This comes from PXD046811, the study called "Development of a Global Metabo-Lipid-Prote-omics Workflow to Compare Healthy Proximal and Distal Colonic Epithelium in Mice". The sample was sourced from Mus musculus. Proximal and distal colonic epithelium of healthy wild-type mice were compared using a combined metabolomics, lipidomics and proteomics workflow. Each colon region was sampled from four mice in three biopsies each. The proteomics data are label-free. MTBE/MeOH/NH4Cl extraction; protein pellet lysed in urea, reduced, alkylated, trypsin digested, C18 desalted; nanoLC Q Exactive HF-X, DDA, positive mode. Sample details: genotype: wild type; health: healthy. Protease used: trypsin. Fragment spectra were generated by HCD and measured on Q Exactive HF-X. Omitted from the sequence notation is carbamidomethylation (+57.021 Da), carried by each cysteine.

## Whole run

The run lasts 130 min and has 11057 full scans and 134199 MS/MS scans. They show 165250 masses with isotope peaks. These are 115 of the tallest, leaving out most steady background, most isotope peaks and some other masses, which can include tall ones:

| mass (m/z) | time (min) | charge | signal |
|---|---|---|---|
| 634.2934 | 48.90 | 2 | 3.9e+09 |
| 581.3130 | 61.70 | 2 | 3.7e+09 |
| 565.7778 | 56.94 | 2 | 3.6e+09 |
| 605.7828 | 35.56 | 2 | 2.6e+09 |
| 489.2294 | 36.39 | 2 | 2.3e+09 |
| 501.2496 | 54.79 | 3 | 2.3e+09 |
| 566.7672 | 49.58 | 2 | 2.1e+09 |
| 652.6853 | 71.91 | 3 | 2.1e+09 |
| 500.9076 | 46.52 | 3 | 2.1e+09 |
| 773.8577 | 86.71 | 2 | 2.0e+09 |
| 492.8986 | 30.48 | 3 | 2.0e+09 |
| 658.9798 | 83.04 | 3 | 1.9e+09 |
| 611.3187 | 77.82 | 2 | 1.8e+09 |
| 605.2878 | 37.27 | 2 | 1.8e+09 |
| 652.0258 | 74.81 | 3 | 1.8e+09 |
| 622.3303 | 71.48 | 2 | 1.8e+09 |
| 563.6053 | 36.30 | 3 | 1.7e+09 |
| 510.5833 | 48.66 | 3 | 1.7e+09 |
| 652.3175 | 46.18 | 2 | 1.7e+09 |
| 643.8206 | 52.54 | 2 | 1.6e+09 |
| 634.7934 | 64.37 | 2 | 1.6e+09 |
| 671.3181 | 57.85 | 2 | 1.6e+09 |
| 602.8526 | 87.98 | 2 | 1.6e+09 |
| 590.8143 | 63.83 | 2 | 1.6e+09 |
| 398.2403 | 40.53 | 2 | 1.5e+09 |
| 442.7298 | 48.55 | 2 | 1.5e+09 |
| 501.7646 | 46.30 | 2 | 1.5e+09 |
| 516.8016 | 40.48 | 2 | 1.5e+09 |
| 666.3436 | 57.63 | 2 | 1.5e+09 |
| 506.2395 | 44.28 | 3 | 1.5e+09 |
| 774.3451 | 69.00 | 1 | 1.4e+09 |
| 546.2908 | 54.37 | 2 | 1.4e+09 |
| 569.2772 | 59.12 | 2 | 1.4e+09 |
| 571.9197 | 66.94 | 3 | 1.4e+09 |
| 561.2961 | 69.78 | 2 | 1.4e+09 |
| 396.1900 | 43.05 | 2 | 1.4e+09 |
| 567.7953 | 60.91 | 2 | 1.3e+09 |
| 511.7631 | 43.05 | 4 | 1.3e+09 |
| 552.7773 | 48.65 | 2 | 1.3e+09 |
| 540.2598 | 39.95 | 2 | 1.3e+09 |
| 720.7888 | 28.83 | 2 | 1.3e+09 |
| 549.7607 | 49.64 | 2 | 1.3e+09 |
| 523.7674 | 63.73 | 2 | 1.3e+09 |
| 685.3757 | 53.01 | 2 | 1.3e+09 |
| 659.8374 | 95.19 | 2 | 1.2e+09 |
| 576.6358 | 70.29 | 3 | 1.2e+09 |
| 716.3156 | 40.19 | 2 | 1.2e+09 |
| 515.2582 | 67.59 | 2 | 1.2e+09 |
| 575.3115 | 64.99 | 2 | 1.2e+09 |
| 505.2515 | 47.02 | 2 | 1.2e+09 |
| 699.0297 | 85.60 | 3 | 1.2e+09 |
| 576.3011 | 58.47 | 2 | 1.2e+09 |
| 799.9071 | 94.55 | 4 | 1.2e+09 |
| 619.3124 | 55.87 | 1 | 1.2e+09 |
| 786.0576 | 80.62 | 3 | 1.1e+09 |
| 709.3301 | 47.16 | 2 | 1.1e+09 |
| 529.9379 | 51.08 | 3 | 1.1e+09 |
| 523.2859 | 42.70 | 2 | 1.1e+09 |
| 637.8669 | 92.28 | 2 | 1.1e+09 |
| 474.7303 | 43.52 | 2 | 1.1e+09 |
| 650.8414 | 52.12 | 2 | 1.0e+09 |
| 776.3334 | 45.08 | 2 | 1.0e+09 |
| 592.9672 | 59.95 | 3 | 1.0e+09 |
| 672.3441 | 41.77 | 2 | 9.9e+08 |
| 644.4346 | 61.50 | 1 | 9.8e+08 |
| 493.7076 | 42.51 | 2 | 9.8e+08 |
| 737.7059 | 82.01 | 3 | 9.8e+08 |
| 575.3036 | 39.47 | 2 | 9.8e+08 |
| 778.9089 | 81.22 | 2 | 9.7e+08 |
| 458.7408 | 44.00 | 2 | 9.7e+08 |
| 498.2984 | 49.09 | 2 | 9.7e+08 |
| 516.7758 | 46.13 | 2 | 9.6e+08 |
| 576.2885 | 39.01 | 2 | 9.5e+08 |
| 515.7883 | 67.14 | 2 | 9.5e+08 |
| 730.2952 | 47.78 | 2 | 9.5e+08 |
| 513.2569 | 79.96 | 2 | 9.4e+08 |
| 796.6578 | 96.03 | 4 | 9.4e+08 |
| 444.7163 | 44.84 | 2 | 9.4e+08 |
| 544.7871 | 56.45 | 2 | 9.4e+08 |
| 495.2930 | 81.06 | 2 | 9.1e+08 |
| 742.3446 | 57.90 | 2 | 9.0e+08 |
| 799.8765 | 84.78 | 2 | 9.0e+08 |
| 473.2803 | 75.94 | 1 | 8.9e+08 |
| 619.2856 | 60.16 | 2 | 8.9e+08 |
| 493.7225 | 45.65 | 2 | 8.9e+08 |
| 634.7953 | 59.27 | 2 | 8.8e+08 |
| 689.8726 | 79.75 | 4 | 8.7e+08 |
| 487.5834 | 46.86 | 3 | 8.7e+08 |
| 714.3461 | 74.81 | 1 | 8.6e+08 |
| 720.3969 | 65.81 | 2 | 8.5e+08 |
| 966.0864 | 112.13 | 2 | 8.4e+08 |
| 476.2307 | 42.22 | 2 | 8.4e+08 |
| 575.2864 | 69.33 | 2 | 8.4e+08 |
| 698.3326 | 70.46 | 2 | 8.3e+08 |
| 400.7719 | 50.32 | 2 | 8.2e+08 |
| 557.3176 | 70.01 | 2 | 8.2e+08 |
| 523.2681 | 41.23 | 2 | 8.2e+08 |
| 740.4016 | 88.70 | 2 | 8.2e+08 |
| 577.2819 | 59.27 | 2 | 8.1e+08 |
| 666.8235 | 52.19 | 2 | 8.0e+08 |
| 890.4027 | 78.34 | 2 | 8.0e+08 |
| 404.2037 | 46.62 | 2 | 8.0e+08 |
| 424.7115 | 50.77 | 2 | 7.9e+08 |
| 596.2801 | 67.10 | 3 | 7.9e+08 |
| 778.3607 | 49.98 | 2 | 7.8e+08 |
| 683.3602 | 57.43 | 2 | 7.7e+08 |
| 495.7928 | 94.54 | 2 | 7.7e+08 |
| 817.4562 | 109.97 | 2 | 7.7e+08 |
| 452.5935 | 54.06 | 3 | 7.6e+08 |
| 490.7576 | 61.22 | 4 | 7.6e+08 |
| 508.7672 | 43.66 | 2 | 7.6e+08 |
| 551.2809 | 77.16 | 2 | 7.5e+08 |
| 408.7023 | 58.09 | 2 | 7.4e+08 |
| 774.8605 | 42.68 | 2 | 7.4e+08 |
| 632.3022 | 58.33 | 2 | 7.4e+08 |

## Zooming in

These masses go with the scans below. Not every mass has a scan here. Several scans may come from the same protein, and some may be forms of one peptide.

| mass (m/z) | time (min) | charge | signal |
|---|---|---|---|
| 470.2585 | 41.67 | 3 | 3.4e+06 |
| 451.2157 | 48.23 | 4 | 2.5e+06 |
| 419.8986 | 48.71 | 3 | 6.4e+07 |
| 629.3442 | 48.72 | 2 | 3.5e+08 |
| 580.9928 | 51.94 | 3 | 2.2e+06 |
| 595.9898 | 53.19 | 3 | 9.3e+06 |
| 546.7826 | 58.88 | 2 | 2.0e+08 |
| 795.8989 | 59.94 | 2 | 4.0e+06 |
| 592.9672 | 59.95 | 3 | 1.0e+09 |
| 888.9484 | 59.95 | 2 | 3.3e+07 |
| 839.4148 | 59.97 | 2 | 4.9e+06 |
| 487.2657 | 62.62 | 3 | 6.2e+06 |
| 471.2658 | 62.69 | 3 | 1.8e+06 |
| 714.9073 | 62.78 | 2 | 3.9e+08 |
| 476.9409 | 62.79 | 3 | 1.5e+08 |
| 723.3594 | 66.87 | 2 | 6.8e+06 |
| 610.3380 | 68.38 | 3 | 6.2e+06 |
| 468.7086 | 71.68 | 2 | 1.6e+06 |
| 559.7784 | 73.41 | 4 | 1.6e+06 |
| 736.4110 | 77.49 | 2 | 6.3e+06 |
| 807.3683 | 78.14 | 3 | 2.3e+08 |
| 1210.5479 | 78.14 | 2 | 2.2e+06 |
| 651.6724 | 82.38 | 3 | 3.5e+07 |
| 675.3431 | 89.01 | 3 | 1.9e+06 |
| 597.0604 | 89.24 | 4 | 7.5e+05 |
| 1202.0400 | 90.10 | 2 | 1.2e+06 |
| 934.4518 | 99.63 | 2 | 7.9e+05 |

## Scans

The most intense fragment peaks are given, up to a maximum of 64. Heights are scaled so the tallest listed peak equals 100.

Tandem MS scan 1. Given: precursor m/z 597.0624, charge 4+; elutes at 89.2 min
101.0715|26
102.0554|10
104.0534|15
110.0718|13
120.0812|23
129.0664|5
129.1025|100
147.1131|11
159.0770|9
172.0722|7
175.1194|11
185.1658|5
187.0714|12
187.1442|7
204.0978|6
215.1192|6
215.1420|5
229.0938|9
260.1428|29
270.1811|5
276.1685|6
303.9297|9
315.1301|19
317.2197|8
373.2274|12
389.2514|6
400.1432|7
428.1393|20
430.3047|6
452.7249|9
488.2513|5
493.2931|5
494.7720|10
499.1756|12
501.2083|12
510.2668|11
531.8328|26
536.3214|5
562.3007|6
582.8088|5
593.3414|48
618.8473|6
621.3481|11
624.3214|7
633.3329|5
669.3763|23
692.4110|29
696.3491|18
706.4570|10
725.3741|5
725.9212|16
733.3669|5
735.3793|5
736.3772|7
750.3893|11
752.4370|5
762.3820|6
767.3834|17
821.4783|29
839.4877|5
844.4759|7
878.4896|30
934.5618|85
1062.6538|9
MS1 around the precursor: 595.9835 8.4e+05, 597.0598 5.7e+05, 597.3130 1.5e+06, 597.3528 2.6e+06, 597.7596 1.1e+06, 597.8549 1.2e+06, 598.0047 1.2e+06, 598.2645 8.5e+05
Top hit: QKHTQAVEELTEQLEQFK(+43.01)R
Confidence: 40%
Other possibilities: anything else - 60%
Peak labels:
y1	175.12
y3	493.29
y4	621.35
y5	750.39
b10++	582.81
b11++	633.33
y5-NH3	733.37
b11-H2O++	624.32
a1	101.07
imm E	102.06
imm H	110.07
imm F	120.08

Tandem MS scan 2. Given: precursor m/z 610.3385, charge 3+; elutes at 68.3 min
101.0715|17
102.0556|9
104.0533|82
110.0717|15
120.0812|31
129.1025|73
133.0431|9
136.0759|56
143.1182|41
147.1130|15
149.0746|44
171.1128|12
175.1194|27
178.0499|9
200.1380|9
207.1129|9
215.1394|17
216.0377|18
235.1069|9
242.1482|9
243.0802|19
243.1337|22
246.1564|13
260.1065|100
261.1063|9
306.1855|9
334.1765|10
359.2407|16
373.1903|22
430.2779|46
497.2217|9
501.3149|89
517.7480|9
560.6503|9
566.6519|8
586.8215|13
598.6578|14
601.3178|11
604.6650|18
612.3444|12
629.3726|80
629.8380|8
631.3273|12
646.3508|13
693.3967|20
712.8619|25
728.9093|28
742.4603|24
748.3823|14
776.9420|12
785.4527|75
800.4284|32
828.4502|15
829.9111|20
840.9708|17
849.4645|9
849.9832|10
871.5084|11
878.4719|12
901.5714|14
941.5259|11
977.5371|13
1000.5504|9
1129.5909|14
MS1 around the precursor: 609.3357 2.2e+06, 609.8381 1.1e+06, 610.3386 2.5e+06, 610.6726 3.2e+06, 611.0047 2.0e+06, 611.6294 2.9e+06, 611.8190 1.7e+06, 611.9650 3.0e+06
Top hit: MQLAKKEEELQAALAR
Confidence: 99%
Peak labels:
y1	175.12
y2	246.16
y3	359.24
y4	430.28
y5	501.31
y6	629.37
y7	742.46
y8	871.51
y9	1000.55
y10	1129.59
y12++	693.40
y13++	728.91
y14++	785.45
b2	260.11
b3	373.19
y6-NH3	612.34
y14-NH3++	776.94
y15-NH3++	840.97
b2-NH3	243.08
precursor-NH3+++	604.67
int(AK)	200.14
int(EL-CO)	215.14
int(QL)	242.15
int(EL)	243.13
imm Q	101.07
imm E	102.06
imm M	104.05

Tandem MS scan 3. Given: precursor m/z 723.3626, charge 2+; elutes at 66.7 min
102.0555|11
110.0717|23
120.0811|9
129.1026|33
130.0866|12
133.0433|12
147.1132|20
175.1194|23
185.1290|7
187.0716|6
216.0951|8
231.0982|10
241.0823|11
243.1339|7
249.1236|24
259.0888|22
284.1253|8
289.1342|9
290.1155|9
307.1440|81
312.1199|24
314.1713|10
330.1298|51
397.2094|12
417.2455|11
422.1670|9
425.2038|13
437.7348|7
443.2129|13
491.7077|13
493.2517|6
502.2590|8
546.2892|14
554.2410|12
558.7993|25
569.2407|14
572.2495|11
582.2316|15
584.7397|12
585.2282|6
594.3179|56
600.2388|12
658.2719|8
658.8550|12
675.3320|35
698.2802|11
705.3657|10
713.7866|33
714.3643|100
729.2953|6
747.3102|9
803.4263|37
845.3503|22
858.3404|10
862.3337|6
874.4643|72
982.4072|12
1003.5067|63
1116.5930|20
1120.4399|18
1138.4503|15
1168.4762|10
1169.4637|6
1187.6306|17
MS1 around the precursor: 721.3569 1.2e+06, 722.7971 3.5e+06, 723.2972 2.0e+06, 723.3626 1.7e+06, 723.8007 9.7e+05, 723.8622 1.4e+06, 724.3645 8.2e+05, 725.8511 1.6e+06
Top hit: EEALEAKEELER
Confidence: 99%
Peak labels:
y1	175.12
y3	417.25
y4	546.29
y5	675.33
y6	803.43
y7	874.46
y7++	437.73
y8	1003.51
y8++	502.26
y9	1116.59
y9++	558.80
y10	1187.63
y10++	594.32
b3	330.13
b4	443.21
y8-H2O++	493.25
b2-H2O	241.08
b3-H2O	312.12
b4-H2O	425.20
b5-H2O	554.24
a1	102.06
a2	231.10
int(AL)	185.13
int(LE)	243.13
int(EAL)	314.17

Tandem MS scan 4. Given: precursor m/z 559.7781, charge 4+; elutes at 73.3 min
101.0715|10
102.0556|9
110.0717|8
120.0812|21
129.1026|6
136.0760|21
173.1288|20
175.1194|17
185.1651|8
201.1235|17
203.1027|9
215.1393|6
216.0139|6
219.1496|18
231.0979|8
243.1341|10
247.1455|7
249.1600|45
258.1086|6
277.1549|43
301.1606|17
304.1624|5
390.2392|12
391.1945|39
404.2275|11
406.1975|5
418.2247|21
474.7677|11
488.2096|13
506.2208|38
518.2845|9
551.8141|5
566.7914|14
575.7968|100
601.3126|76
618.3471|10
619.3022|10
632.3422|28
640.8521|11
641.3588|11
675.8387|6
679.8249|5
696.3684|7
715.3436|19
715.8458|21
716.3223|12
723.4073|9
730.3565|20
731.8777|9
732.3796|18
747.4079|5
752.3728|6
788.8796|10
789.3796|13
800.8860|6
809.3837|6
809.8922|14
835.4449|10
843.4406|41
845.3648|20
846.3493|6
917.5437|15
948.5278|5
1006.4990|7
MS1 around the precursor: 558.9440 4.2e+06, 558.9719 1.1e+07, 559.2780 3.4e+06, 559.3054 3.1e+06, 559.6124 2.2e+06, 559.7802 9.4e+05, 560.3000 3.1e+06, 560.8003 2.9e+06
Top hit: IRELEGHISDLQED(-18.01)LDSER
Confidence: 80%
Other possibilities: IRELEGHISDLQE(-18.01)DLDSER - 5%
Too few site-determining ions to place the modification firmly.
Peak labels under the best match:
y1	175.12
y2	304.16
y3	391.19
y4	506.22
y5	619.30
y6	716.32
y7	845.36
b5	641.36
b7	835.44
b7++	418.22
b8	948.53
b8++	474.77
b9++	518.28
b10++	575.80
b11++	632.34
b12++	696.37
y4-H2O	488.21
b10-H2O++	566.79
b13-NH3++	752.37
b14-NH3++	800.89
imm Q	101.07
imm E	102.06
imm H	110.07

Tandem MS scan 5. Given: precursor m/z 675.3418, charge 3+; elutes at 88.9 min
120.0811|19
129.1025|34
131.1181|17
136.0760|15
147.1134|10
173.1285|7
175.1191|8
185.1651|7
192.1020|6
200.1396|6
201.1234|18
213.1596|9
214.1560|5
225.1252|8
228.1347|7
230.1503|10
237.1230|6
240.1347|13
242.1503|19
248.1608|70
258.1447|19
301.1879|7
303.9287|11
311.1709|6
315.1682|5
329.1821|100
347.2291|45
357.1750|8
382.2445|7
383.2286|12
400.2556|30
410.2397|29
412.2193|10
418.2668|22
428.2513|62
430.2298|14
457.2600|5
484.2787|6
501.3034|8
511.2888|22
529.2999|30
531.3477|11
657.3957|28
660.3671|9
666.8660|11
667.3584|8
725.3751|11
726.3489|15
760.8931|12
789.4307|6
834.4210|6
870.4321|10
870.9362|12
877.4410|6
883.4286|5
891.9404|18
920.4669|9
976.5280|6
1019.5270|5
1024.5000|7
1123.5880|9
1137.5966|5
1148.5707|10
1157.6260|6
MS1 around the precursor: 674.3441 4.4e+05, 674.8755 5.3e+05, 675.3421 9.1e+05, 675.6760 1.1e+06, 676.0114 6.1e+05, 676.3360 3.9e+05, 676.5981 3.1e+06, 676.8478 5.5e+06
Top hit: LQDFASTIEVMEEGK(+43.01)KR
Confidence: 45%
Other possibilities: LQDFASTIEVMEEGKK(+43.01)R - 35%; anything else - 20%
Too few site-determining ions to place the modification firmly.
Peak labels under the best match:
y1	175.12
y5	660.37
y6	789.43
y7	920.47
y8	1019.53
y9	1148.57
y12++	725.38
y13++	760.89
y14++	834.42
y15++	891.94
b2	242.15
b3	357.18
y15-NH3++	883.43
b2-NH3	225.13
a2	214.16
a3	329.18
imm F	120.08

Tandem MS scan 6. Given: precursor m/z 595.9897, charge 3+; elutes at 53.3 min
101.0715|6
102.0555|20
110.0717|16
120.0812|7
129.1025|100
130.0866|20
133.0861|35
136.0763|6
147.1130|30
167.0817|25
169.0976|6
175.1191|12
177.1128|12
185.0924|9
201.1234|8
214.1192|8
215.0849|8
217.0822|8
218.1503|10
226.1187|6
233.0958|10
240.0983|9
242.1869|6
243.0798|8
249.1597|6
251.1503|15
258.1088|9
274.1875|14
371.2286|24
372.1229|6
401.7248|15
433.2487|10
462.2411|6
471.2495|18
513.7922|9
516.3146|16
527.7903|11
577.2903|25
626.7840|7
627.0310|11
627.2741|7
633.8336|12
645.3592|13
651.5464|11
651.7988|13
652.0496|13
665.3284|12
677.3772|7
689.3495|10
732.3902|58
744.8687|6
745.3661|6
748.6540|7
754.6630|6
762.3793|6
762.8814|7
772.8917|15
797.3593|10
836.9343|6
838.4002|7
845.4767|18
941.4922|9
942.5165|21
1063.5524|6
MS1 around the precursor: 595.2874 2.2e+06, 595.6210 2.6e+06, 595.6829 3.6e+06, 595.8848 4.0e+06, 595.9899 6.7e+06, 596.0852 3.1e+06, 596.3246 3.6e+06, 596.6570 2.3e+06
Top hit: LKSKHESMISELEVR
Confidence: 99%
Peak labels:
y1	175.12
y2	274.19
y4	516.31
y5	645.36
y6	732.39
y7	845.48
y9	1063.55
y11++	665.33
y13++	772.89
y14++	836.93
b2	242.19
b8	941.49
b8++	471.25
b9++	527.79
b8-H2O++	462.24
imm E	102.06
imm H	110.07

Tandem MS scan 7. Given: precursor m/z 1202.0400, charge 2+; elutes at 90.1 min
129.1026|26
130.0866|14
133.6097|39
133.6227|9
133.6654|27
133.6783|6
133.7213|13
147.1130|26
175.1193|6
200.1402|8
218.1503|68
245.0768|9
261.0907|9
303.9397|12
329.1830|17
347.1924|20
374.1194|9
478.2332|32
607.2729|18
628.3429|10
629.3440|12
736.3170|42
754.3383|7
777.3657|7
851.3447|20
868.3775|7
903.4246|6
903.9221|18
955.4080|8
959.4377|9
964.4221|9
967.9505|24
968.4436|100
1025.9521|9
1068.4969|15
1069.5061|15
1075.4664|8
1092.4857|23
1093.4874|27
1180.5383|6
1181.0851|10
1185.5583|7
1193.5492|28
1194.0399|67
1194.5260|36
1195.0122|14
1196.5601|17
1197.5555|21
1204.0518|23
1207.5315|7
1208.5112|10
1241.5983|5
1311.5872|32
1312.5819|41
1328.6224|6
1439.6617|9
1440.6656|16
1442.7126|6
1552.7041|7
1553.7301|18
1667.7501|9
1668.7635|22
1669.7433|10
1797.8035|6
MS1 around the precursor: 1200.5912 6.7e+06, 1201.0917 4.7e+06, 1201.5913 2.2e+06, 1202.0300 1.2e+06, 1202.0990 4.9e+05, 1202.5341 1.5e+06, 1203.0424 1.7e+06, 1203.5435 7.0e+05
Top hit: (-17.03)-QLEDERNSLQDQLDEEMEAK
Confidence: 99%
Peak labels:
y1	147.11
y2	218.15
y3	347.19
y4	478.23
y5	607.27
y6	736.32
y7	851.34
y8	964.42
y9	1092.49
y10	1207.53
y15++	903.42
y16++	967.95
b6	754.34
b7	868.38
b8	955.41
b9	1068.50
b10	1196.56
b11	1311.59
b12	1439.66
b13	1552.70
b14	1667.75
y1-H2O	129.10
y1-NH3	130.09
y2-H2O	200.14
y3-H2O	329.18
y9-NH3	1075.47
y16-NH3++	959.44
int(EDE)	374.12
b9 M+1	1069.51
y9 M+1	1093.49
b10 M+1	1197.56
b11 M+1	1312.58

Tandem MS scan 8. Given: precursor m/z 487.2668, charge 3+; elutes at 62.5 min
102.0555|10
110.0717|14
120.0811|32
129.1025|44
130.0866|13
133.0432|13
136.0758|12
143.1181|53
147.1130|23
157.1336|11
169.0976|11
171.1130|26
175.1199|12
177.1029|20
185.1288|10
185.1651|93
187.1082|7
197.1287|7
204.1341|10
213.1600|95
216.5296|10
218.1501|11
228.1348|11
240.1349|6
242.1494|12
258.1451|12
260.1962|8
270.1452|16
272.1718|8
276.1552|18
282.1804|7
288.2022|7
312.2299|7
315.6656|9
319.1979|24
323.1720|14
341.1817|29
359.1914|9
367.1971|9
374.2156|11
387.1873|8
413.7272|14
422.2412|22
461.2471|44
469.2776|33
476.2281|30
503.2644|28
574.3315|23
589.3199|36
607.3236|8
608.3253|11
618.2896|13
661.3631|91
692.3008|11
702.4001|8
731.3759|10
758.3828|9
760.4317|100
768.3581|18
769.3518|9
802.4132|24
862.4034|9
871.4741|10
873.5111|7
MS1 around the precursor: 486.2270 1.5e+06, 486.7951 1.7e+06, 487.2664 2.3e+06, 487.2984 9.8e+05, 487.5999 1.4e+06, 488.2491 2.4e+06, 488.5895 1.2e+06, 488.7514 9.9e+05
Top hit: Q(-17.03)KKFDQLLAEEK
Confidence: 55%
Other possibilities: QKKFDQ(-17.03)LLAEEK - 15%; anything else - 30%
Too few site-determining ions to place the modification firmly.
Peak labels under the best match:
y1	147.11
y2	276.16
y5	589.32
y6	702.40
b2	240.13
b5++	315.67
b6	758.38
b7	871.47
y1-H2O	129.10
y1-NH3	130.09
y2-H2O	258.15
y3-H2O	387.19
imm E	102.06
imm F	120.08

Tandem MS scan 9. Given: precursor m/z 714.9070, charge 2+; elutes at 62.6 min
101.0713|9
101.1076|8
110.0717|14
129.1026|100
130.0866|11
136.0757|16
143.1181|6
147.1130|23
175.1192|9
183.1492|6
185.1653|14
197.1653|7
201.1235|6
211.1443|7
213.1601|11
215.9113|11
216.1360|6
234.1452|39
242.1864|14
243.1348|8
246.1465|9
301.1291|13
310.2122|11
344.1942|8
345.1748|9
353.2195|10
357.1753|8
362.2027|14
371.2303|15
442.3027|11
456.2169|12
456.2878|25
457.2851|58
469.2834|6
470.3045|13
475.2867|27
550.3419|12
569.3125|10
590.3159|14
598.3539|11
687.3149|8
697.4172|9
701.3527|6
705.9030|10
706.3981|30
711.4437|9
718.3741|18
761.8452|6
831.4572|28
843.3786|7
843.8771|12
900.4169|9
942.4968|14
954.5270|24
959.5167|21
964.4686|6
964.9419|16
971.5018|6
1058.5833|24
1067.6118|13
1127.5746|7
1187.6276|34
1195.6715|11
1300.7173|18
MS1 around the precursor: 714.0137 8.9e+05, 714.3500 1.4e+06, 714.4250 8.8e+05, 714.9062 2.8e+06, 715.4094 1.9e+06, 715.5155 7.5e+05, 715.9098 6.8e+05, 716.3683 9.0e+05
Top hit: KLEVQLQDLQSK
Confidence: 99%
Peak labels:
y1	147.11
y2	234.15
y3	362.20
y4	475.29
y5	590.32
y6	718.37
y7	831.46
y8	959.52
y9	1058.58
y10	1187.63
y11	1300.72
b2	242.19
b3	371.23
b5	598.35
b6	711.44
b8	954.53
b9	1067.61
b10	1195.67
y1-H2O	129.10
y1-NH3	130.09
y2-H2O	216.14
y3-H2O	344.19
y3-NH3	345.17
y6-NH3	701.35
y8-NH3	942.50
b3-H2O	353.22
a1	101.11
precursor-H2O++	705.90
precursor-NH3++	706.40
int(LE)	243.13
int(EVQ)	357.18
imm Q	101.07

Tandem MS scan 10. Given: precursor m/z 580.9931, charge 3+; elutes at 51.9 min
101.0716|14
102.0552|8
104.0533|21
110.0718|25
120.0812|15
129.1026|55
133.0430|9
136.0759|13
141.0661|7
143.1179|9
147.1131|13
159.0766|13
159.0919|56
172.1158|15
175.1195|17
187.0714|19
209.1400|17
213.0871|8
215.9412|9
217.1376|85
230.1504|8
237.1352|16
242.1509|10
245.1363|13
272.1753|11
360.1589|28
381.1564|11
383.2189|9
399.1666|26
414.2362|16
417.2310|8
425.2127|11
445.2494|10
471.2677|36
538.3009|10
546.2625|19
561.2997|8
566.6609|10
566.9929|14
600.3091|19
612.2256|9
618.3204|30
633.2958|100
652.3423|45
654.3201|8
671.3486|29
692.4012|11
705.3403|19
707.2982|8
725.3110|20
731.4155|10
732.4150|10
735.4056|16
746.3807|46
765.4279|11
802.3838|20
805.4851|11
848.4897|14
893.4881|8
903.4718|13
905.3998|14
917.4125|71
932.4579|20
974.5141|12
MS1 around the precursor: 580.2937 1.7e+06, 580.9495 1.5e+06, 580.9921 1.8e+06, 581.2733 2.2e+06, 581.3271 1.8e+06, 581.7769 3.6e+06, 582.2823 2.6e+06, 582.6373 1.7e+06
Top hit: HVSTLNIQLSDSK(+43.01)KK
Confidence: 50%
Other possibilities: HVSTLNIQLSDSKK(+43.01)K - 25%; anything else - 25%
Too few site-determining ions to place the modification firmly.
Peak labels under the best match:
y1	147.11
y6	735.41
y7	848.49
b2	237.14
b4	425.21
b5	538.30
b6	652.34
b7	765.43
b7++	383.22
b8	893.49
y1-H2O	129.10
a2	209.14
imm Q	101.07
imm H	110.07

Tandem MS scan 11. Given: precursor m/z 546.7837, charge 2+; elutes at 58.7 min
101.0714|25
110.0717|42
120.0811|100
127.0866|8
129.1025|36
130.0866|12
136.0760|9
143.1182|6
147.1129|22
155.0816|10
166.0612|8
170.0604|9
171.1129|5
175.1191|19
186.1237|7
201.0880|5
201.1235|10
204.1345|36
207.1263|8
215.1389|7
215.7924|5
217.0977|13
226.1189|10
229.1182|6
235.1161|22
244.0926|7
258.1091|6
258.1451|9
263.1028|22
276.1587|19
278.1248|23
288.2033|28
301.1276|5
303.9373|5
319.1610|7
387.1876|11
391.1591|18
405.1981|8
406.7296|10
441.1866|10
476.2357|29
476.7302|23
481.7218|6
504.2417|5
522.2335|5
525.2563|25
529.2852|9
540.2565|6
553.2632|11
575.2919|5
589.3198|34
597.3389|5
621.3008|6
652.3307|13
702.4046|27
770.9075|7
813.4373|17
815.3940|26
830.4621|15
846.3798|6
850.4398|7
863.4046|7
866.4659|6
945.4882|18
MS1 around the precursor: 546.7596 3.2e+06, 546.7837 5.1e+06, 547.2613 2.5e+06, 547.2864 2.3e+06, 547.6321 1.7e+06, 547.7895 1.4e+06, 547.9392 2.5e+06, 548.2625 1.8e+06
Top hit: FDQLLAEEK
Confidence: 99%
Peak labels:
y1	147.11
y2	276.16
y3	405.20
y4	476.24
y5	589.32
y6	702.40
y7	830.46
y8	945.49
b2	263.10
b3	391.16
b4	504.24
y1-H2O	129.10
y1-NH3	130.09
y2-H2O	258.15
y3-H2O	387.19
y7-NH3	813.44
y7-H2O++	406.73
imm Q	101.07
imm F	120.08

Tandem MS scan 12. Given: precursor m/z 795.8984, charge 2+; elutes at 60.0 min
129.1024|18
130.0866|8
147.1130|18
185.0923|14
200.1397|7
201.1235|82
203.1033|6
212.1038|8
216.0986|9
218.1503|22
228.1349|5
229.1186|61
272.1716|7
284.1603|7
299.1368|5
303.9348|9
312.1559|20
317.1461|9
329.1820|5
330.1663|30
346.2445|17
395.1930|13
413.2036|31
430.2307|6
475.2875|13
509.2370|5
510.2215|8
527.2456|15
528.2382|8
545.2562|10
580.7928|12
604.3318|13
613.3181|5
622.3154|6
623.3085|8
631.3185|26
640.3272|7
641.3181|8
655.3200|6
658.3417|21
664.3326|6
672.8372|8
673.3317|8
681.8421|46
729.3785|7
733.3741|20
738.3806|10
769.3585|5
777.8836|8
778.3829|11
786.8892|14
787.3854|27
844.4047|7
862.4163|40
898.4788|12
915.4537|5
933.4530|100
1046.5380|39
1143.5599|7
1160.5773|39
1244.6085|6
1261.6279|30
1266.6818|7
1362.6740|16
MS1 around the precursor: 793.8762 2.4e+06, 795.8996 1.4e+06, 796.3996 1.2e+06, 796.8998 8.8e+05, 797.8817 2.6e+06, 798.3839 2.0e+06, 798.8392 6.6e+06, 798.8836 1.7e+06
Top hit: DLTTNLAEEEEKAK
Confidence: 99%
Peak labels:
y1	147.11
y2	218.15
y3	346.24
y4	475.29
y5	604.33
y6	733.37
y7	862.42
y8	933.45
y9	1046.54
y10	1160.58
y10++	580.79
y11	1261.63
y11++	631.32
y12	1362.67
y12++	681.84
y13++	738.38
b2	229.12
b3	330.17
b5	545.26
b6	658.34
b7	729.38
y1-H2O	129.10
y1-NH3	130.09
y2-H2O	200.14
y7-H2O	844.40
y10-NH3	1143.56
y11-NH3	1244.61
y11-H2O++	622.32
y12-H2O++	672.84
y12-NH3++	673.33
b3-H2O	312.16
b4-H2O	413.20
b5-H2O	527.25
b6-H2O	640.33
b6-NH3	641.32
a2	201.12
precursor-H2O++	786.89
precursor-NH3++	787.39
int(TT-H2O)	185.09
int(TT)	203.10
int(TN)	216.10
int(NL)	228.13
int(TTN-H2O)	299.14
int(TTN)	317.15
int(TNL)	329.18
int(LTTN)	430.23

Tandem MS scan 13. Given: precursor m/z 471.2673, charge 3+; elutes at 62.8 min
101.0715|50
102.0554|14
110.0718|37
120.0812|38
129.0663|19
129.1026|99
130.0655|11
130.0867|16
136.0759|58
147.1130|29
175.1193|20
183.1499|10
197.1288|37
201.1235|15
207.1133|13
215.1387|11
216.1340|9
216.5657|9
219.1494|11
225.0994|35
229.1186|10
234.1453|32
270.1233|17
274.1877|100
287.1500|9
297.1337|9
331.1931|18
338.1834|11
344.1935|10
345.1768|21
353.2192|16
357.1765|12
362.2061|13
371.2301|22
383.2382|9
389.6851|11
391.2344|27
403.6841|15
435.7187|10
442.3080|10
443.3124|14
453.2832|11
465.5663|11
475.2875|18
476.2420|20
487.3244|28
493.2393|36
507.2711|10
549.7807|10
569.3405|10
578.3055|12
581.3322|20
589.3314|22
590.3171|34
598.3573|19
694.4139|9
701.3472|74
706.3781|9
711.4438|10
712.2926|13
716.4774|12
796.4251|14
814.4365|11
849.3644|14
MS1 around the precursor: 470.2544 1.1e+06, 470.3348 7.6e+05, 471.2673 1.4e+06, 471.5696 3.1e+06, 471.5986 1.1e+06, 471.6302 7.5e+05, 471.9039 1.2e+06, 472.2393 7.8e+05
Compared with scan 9, this peptide measures about 17.02 Da lighter. Recurring here: scan 9's b3, b5, b6, y1, y2, y3, y4 and y5. Moved by the same mass: that scan's y6 to 701.35, y7 to 814.44.
Top hit: KLEVQLQ(-17.03)DLQSK
Confidence: 75%
Other possibilities: anything else - 25%
Peak labels:
y1	147.11
y2	234.15
y3	362.21
y4	475.29
y5	590.32
y6	701.35
y7	814.44
b3	371.23
b5	598.36
b6	711.44
y1-H2O	129.10
y1-NH3	130.09
y2-H2O	216.13
y3-H2O	344.19
y3-NH3	345.18
y5-NH3++	287.15
y7-H2O	796.43
b3-H2O	353.22
b5-NH3	581.33
b6-NH3	694.41
int(EVQ)	357.18
imm Q	101.07
imm E	102.06

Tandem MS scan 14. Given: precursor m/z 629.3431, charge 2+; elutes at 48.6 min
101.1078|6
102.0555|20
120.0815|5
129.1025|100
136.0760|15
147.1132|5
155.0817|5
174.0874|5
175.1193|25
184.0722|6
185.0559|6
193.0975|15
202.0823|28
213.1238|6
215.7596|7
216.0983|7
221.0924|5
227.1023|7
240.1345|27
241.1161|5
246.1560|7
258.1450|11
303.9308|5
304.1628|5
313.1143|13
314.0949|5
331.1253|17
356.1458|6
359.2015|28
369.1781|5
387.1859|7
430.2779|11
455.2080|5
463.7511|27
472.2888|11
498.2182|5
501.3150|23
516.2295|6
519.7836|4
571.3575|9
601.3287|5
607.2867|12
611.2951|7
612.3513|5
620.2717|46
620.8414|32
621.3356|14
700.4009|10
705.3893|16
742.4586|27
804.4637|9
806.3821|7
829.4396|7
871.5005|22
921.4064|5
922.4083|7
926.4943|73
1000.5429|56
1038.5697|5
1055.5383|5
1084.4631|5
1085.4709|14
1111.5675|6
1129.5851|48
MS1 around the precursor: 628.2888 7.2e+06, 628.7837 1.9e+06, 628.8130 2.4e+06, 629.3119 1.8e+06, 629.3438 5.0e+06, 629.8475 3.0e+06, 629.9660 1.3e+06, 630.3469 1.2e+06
Relative to scan 2, this peptide measures about 571.32 Da lighter. Recurring here: that scan's y1, y2, y4, y5, y7, y8, y9 and y10.
Top hit: KEEELQAALAR
Confidence: 99%
Peak labels:
y1	175.12
y2	246.16
y4	430.28
y5	501.32
y7	742.46
y8	871.50
y9	1000.54
y10	1129.59
b2	258.15
b3	387.19
b4	516.23
y6-NH3	612.35
y10-H2O	1111.57
b2-H2O	240.13
b2-NH3	241.12
b3-H2O	369.18
b4-H2O	498.22
a1	101.11
imm E	102.06

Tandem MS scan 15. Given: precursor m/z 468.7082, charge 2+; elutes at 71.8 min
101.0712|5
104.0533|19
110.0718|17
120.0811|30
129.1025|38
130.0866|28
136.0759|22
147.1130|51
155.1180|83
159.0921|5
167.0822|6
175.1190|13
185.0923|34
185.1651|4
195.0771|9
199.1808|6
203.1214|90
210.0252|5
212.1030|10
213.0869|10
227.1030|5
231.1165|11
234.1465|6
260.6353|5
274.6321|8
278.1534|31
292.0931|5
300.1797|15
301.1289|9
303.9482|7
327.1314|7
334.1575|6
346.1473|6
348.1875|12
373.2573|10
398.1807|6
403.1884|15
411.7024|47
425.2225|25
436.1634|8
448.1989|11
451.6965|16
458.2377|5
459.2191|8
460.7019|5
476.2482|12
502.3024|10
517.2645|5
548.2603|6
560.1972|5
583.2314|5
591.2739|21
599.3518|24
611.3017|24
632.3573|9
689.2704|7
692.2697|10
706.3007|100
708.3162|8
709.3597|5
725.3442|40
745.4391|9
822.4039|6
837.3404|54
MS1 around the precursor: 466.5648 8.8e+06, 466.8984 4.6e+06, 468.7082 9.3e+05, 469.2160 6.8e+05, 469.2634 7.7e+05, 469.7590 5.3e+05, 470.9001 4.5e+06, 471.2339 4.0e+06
Top hit: VMDDQNSK
Confidence: 99%
Peak labels:
y1	147.11
y2	234.15
y3	348.19
y4	476.25
y5	591.27
y6	706.30
y7	837.34
b2	231.12
b3	346.15
y1-H2O	129.10
y1-NH3	130.09
y4-H2O	458.24
y4-NH3	459.22
y6-NH3	689.27
a2	203.12
imm Q	101.07
imm M	104.05

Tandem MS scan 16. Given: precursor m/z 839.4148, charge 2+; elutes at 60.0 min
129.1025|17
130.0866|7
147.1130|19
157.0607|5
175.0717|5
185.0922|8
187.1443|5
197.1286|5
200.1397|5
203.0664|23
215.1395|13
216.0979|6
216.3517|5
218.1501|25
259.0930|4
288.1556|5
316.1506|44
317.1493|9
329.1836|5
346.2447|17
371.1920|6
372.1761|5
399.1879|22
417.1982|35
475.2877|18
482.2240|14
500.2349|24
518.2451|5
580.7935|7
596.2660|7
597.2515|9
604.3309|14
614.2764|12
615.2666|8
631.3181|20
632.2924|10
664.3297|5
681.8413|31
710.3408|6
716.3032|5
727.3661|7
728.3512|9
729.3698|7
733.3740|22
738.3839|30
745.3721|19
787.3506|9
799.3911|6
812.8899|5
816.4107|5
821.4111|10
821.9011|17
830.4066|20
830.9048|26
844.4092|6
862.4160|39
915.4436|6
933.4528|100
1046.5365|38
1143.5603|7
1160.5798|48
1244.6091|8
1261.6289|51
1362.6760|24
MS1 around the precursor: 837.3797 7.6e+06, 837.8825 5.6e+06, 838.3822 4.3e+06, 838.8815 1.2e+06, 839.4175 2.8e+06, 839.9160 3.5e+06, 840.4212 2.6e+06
Compared with scan 12, this peptide measures about 87.03 Da heavier. The two peak together, so the shorter may have broken off the longer in the ion source. The peaks in common include that scan's y9, y10, y10++, y11, y11++, y12, y12++ and y13++. Moved by the same mass: that scan's b2 to 316.15 (b3 here), b3 to 417.20 (b4 here), b5 to 632.29 (b6 here), b6 to 745.37 (b7 here), b7 to 816.41 (b8 here).
Top hit: SDLTTNLAEEEEKAK
Confidence: 99%
Peak labels:
y1	147.11
y2	218.15
y3	346.24
y4	475.29
y5	604.33
y6	733.37
y7	862.42
y8	933.45
y9	1046.54
y10	1160.58
y10++	580.79
y11	1261.63
y11++	631.32
y12	1362.68
y12++	681.84
y13++	738.38
b2	203.07
b3	316.15
b4	417.20
b5	518.25
b6	632.29
b7	745.37
b8	816.41
y1-H2O	129.10
y1-NH3	130.09
y2-H2O	200.14
y7-H2O	844.41
y8-H2O	915.44
y10-NH3	1143.56
y11-NH3	1244.61
b4-H2O	399.19
b5-H2O	500.23
b6-H2O	614.28
b6-NH3	615.27
b7-H2O	727.37
b7-NH3	728.35
b8-NH3	799.39
a2	175.07
a3	288.16
precursor-H2O++	830.41
precursor-NH3++	830.90
int(LT-CO)	187.14
int(LT-H2O)	197.13
int(LT)	215.14
int(TN)	216.10
int(EE)	259.09
int(TNL)	329.18

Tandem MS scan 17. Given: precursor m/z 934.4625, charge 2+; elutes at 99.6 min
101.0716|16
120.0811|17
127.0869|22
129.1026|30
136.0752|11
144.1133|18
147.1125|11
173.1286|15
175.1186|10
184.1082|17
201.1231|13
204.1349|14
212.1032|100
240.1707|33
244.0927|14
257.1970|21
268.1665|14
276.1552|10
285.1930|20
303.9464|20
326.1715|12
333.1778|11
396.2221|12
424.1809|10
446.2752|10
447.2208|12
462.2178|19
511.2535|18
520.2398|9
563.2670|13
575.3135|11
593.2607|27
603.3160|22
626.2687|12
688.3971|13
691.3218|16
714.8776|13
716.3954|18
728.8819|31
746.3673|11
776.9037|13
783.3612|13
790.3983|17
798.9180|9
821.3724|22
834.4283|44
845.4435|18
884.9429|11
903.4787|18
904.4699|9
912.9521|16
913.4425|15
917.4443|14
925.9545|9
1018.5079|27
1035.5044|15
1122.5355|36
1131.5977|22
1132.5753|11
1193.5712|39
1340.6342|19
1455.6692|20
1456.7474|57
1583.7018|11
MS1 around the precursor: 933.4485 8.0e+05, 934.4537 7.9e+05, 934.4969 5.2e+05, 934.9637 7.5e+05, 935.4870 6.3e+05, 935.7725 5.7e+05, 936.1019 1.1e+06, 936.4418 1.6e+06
Top hit: K(+43.01)LQDFASTIEVMEEGK
Confidence: 85%
Other possibilities: anything else - 15%
Peak labels:
y1	147.11
y2	204.13
y3	333.18
y4	462.22
y5	593.26
y7	821.37
y9	1035.50
y10	1122.54
y11	1193.57
y12	1340.63
y13	1455.67
b2	285.19
y1-H2O	129.10
y14-H2O++	783.36
b2-NH3	268.17
b3-NH3	396.22
b4-NH3	511.25
b8-NH3	917.44
a1	144.11
a2	257.20
precursor-NH3++	925.95
imm Q	101.07
imm F	120.08

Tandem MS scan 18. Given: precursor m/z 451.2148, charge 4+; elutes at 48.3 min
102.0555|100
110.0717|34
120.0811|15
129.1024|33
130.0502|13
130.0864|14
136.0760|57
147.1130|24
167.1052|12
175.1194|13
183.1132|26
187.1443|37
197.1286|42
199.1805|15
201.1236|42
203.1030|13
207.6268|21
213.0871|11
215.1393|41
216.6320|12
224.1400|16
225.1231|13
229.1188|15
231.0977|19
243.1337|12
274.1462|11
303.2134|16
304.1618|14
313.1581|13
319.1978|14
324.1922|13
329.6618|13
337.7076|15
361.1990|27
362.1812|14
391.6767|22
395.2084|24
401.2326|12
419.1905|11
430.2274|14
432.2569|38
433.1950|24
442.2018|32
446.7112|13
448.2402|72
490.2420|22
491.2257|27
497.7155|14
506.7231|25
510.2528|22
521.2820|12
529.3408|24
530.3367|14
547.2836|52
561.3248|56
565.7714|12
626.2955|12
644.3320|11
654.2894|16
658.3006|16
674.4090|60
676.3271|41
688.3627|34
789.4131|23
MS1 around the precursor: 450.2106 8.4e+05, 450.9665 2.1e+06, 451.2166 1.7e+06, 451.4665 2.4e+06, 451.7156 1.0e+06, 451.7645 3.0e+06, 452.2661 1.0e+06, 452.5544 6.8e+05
Top hit: (-17.03)-QLHEYETELEDERK
Confidence: 90%
Peak labels:
y1	147.11
y2	303.21
y3	432.26
y3++	216.63
y4	547.28
y4++	274.15
y5	676.33
y6	789.41
y6++	395.21
y8++	510.25
b2	225.12
b3	362.18
b4	491.23
b5	654.29
y1-H2O	129.10
y1-NH3	130.09
y3-H2O++	207.63
y5-H2O++	329.66
y9-H2O++	565.77
a2	197.13
a5	626.30
precursor-H2O++++	446.71
imm E	102.06
imm H	110.07
imm Y	136.08

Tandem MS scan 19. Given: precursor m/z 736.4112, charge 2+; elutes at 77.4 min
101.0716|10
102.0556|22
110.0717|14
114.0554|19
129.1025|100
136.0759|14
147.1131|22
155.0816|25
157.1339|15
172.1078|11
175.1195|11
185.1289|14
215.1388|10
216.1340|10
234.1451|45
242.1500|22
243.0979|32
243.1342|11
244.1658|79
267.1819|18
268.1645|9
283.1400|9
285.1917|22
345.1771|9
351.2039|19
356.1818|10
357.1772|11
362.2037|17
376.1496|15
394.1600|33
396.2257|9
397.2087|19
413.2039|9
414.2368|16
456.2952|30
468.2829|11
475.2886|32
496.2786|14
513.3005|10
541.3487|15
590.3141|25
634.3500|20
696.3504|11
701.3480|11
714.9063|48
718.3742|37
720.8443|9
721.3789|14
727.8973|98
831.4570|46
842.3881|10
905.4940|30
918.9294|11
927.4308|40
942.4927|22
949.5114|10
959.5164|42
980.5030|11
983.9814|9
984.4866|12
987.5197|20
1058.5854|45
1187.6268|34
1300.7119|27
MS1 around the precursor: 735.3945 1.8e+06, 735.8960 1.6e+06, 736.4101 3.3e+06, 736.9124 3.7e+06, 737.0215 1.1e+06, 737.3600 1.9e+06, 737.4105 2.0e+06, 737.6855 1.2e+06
Relative to scan 9, the neutral mass is about 43.01 Da heavier. The peaks in common include that scan's y4, y5, y6, y7, y8, y9, y10 and y11. Shifted by that mass: that scan's b2 to 285.19, b3 to 414.24.
Top hit: (+43.01)-KLEVQLQDLQSK
Confidence: 85%
Other possibilities: anything else - 15%
Peak labels:
y1	147.11
y2	234.15
y3	362.20
y4	475.29
y5	590.31
y6	718.37
y7	831.46
y8	959.52
y9	1058.59
y10	1187.63
y11	1300.71
b1	172.11
b2	285.19
b3	414.24
b4	513.30
y1-H2O	129.10
y2-H2O	216.13
y3-NH3	345.18
y6-NH3	701.35
y8-NH3	942.49
b2-H2O	267.18
b2-NH3	268.16
b3-H2O	396.23
b3-NH3	397.21
b4-NH3	496.28
b8-NH3	980.50
precursor-NH3++	727.90
int(LE-CO)	215.14
int(QL)	242.15
int(LE)	243.13
int(EVQ)	357.18
imm Q	101.07
imm E	102.06

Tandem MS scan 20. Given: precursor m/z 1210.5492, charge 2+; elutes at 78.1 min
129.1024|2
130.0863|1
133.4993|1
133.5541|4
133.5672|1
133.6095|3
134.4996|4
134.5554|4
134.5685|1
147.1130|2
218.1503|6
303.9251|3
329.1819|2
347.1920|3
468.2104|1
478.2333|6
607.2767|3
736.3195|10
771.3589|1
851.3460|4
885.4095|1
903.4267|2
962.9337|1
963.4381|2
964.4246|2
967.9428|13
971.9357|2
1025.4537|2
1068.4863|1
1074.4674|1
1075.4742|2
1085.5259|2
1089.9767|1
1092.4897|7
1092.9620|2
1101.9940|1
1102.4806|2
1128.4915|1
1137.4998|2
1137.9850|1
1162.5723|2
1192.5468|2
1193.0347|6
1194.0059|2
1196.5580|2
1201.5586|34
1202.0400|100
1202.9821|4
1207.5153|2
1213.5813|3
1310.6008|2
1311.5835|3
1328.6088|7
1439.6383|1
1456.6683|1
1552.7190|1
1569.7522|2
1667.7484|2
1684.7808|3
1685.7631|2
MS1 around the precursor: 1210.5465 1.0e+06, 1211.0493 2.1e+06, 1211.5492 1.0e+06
Compared with scan 7, the neutral mass is about 17.02 Da heavier. Shared peaks include scan 7's y5, y6, y7, y8, y9, y10, y15++ and y16++. Shifted by that mass: that scan's b6 to 771.36, b7 to 885.41, b9 to 1085.53, b10 to 1213.58, b11 to 1328.61.
Top hit: QLEDERNSLQDQLDEEMEAK
Confidence: 99%
Peak labels:
y1	147.11
y2	218.15
y3	347.19
y4	478.23
y5	607.28
y6	736.32
y7	851.35
y8	964.42
y9	1092.49
y10	1207.52
y15++	903.43
y16++	967.94
y17++	1025.45
y18++	1089.98
b6	771.36
b7	885.41
b9	1085.53
b10	1213.58
b11	1328.61
b12	1456.67
b13	1569.75
b14	1684.78
b16++	971.94
b19++	1137.50
y1-H2O	129.10
y1-NH3	130.09
y3-H2O	329.18
b4-H2O	468.21
b10-NH3	1196.56
b11-H2O	1310.60
b11-NH3	1311.58
b12-NH3	1439.64
b13-NH3	1552.72
b14-NH3	1667.75
b16-H2O++	962.93
b19-H2O++	1128.49
precursor-NH3++	1202.04
b16-H2O++ M+1	963.44

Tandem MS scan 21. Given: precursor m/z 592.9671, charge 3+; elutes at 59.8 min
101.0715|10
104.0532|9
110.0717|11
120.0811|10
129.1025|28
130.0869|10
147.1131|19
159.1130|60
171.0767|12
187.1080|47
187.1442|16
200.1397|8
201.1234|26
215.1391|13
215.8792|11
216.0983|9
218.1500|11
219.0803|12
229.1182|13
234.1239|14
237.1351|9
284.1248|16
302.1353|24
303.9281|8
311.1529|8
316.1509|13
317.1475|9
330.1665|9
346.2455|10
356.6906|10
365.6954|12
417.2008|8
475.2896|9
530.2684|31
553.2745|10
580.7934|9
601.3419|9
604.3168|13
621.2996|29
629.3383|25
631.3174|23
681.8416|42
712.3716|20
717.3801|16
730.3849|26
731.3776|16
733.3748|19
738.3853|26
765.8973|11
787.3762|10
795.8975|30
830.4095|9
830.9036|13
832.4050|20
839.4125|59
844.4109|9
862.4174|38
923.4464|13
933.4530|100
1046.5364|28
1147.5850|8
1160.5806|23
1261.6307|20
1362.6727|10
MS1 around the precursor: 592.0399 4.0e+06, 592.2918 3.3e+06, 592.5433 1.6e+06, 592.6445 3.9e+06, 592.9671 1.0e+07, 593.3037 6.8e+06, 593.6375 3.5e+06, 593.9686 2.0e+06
Compared with scan 16, the neutral mass is about 99.06 Da heavier. The two peak together, so the shorter may have broken off the longer in the ion source. Shared peaks include scan 16's y9, y10, y10++, y11, y11++, y12, y12++ and y13++. Moved by the same mass: that scan's b2 to 302.14 (b3 here).
Top hit: VSDLTTNLAEEEEKAK
Confidence: 99%
Peak labels:
y1	147.11
y2	218.15
y3	346.25
y4	475.29
y6	733.37
y7	862.42
y8	933.45
y9	1046.54
y10	1160.58
y10++	580.79
y11	1261.63
y11++	631.32
y12	1362.67
y12++	681.84
y13++	738.39
y14++	795.90
y15++	839.41
b2	187.11
b3	302.14
y1-H2O	129.10
y1-NH3	130.09
y2-H2O	200.14
y2-NH3	201.12
y7-H2O	844.41
y15-H2O++	830.41
y15-NH3++	830.90
b3-H2O	284.12
a2	159.11
int(LT-CO)	187.14
int(LT)	215.14
int(TN)	216.10
int(DL)	229.12
int(SDL)	316.15
int(TTN)	317.15
int(DLT)	330.17
int(SDLT)	417.20
Another precursor seems to contribute: RSTQGVTLTDLQEAEK [z=3] - b5 530.27, b6 629.34, y6 717.38, b7 730.38, y7 832.41, y10 1147.59

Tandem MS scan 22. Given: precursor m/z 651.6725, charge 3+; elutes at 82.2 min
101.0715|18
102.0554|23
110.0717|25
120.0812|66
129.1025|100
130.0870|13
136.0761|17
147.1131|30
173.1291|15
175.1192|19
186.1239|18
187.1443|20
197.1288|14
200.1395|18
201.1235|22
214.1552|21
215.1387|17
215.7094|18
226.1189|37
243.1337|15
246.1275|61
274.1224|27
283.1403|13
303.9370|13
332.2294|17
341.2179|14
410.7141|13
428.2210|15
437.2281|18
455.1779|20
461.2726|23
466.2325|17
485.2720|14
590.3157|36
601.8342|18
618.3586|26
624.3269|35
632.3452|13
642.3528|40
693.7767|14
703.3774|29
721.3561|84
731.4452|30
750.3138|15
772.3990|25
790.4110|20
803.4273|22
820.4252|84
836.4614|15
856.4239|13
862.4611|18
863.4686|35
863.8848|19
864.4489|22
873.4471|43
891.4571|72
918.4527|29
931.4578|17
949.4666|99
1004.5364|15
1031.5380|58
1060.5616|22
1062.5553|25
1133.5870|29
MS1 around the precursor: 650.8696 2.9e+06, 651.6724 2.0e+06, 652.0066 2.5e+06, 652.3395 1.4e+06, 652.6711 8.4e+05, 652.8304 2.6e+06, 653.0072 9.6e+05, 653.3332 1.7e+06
Top hit: KLQDFASTIEVMEEGKK
Confidence: 99%
Peak labels:
y1	147.11
y3	332.23
y4	461.27
y5	590.32
y6	721.36
y7	820.43
y7++	410.71
y8	949.47
y9	1062.56
b4	485.27
b5	632.35
b6	703.38
b7	790.41
b8	891.46
b9	1004.54
b10	1133.59
y1-H2O	129.10
y1-NH3	130.09
y8-H2O	931.46
y8-H2O++	466.23
b7-H2O	772.40
b8-H2O	873.45
b8-H2O++	437.23
a8	863.47
int(GK)	186.12
int(TI-CO)	187.14
int(TI-H2O)	197.13
int(TI)	215.14
int(IE)	243.13
imm Q	101.07
imm E	102.06
imm F	120.08

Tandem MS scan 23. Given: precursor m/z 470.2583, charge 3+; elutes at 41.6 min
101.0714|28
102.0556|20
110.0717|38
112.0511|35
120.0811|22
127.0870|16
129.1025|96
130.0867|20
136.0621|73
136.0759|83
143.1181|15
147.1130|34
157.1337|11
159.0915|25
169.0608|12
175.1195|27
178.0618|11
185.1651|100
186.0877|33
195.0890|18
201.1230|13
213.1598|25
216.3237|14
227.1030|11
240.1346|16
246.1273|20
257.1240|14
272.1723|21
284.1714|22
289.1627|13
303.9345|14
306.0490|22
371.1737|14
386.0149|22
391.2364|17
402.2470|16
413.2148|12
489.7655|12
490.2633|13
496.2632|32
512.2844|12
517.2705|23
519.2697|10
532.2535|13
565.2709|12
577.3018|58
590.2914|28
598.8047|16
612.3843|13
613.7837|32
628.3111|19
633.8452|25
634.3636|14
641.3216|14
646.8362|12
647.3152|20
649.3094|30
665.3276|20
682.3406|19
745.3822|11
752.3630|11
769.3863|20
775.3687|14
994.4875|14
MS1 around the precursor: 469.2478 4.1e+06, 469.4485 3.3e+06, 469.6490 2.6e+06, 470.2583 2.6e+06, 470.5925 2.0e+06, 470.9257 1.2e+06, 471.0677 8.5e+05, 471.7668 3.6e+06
Top hit: (+43.01)-VLGQAKQEVEHK
Confidence: 85%
Other possibilities: anything else - 15%
Peak labels:
y1	147.11
y2	284.17
y3	413.21
y5	641.32
y6	769.39
y10++	577.30
y11++	633.85
b5	512.28
y1-H2O	129.10
y1-NH3	130.09
y6-NH3	752.36
b9-NH3++	490.26
imm Q	101.07
imm E	102.06
imm H	110.07

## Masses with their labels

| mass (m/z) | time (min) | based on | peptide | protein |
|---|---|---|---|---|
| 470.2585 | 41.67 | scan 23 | (+43.01)-VLGQAKQEVEHK | Myh11 |
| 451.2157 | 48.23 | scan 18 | (-17.03)-QLHEYETELEDERK | Myh11 |
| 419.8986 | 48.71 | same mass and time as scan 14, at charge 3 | KEEELQAALAR | Myh11 (or a close relative) |
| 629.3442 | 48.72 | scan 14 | KEEELQAALAR | Myh11 (or a close relative) |
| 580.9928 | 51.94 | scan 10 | HVSTLNIQLSDSK(+43.01)KK (uncertain) | Myh11, if the peptide is right |
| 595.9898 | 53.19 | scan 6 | LKSKHESMISELEVR | Myh11 |
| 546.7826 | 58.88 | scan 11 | FDQLLAEEK | Myh11 (or a close relative) |
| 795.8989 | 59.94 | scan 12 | DLTTNLAEEEEKAK | Myh11 |
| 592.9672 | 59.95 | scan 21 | VSDLTTNLAEEEEKAK | Myh11 |
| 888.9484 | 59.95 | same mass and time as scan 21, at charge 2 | VSDLTTNLAEEEEKAK | Myh11 |
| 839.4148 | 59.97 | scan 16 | SDLTTNLAEEEEKAK | Myh11 |
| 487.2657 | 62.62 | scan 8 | Q(-17.03)KKFDQLLAEEK (uncertain) | Myh11 (or a close relative), if the peptide is right |
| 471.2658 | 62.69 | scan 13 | KLEVQLQ(-17.03)DLQSK (uncertain) | Myh11, if the peptide is right |
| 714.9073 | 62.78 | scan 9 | KLEVQLQDLQSK | Myh11 |
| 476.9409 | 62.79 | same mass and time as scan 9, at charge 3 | KLEVQLQDLQSK | Myh11 |
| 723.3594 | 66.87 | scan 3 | EEALEAKEELER | Myh11 |
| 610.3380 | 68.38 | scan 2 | MQLAKKEEELQAALAR | Myh11 (or a close relative) |
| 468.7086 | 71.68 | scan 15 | VMDDQNSK | Myh11 |
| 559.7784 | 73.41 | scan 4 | IRELEGHISDLQED(-18.01)LDSER (site uncertain) | Myh11 |
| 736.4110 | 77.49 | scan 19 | (+43.01)-KLEVQLQDLQSK | Myh11 |
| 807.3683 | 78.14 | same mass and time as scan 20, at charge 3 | QLEDERNSLQDQLDEEMEAK | Myh11 |
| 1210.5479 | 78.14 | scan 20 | QLEDERNSLQDQLDEEMEAK | Myh11 |
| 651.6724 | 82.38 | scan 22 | KLQDFASTIEVMEEGKK | Myh11 |
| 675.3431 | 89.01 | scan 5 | LQDFASTIEVMEEGK(+43.01)KR (only a guess) | Myh11, if the peptide is right |
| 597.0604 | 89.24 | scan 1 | QKHTQAVEELTEQLEQFK(+43.01)R (only a guess) | Myh11, if the peptide is right |
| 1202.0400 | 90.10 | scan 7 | (-17.03)-QLEDERNSLQDQLDEEMEAK | Myh11 |
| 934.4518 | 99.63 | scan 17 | K(+43.01)LQDFASTIEVMEEGK | Myh11 |

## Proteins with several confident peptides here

- Scans 2, 3, 4, 6, 7, 9, 11, 12, 14, 15, 16, 17, 18, 19, 20, 21, 22 and 23: 16 peptides of Myosin-11 (Myh11, O08638). These scans cover residues 989-996, 1008-1023, 1028-1042, 1083-1098, 1113-1131, 1242-1253, 1256-1267, 1340-1359, 1379-1395, 1453-1461, 1493-1504 and 1597-1610 of its 1972 residues. 3 of the peptides could also come from a close relative. Scans 1, 5, 8, 10 and 13 may belong here too.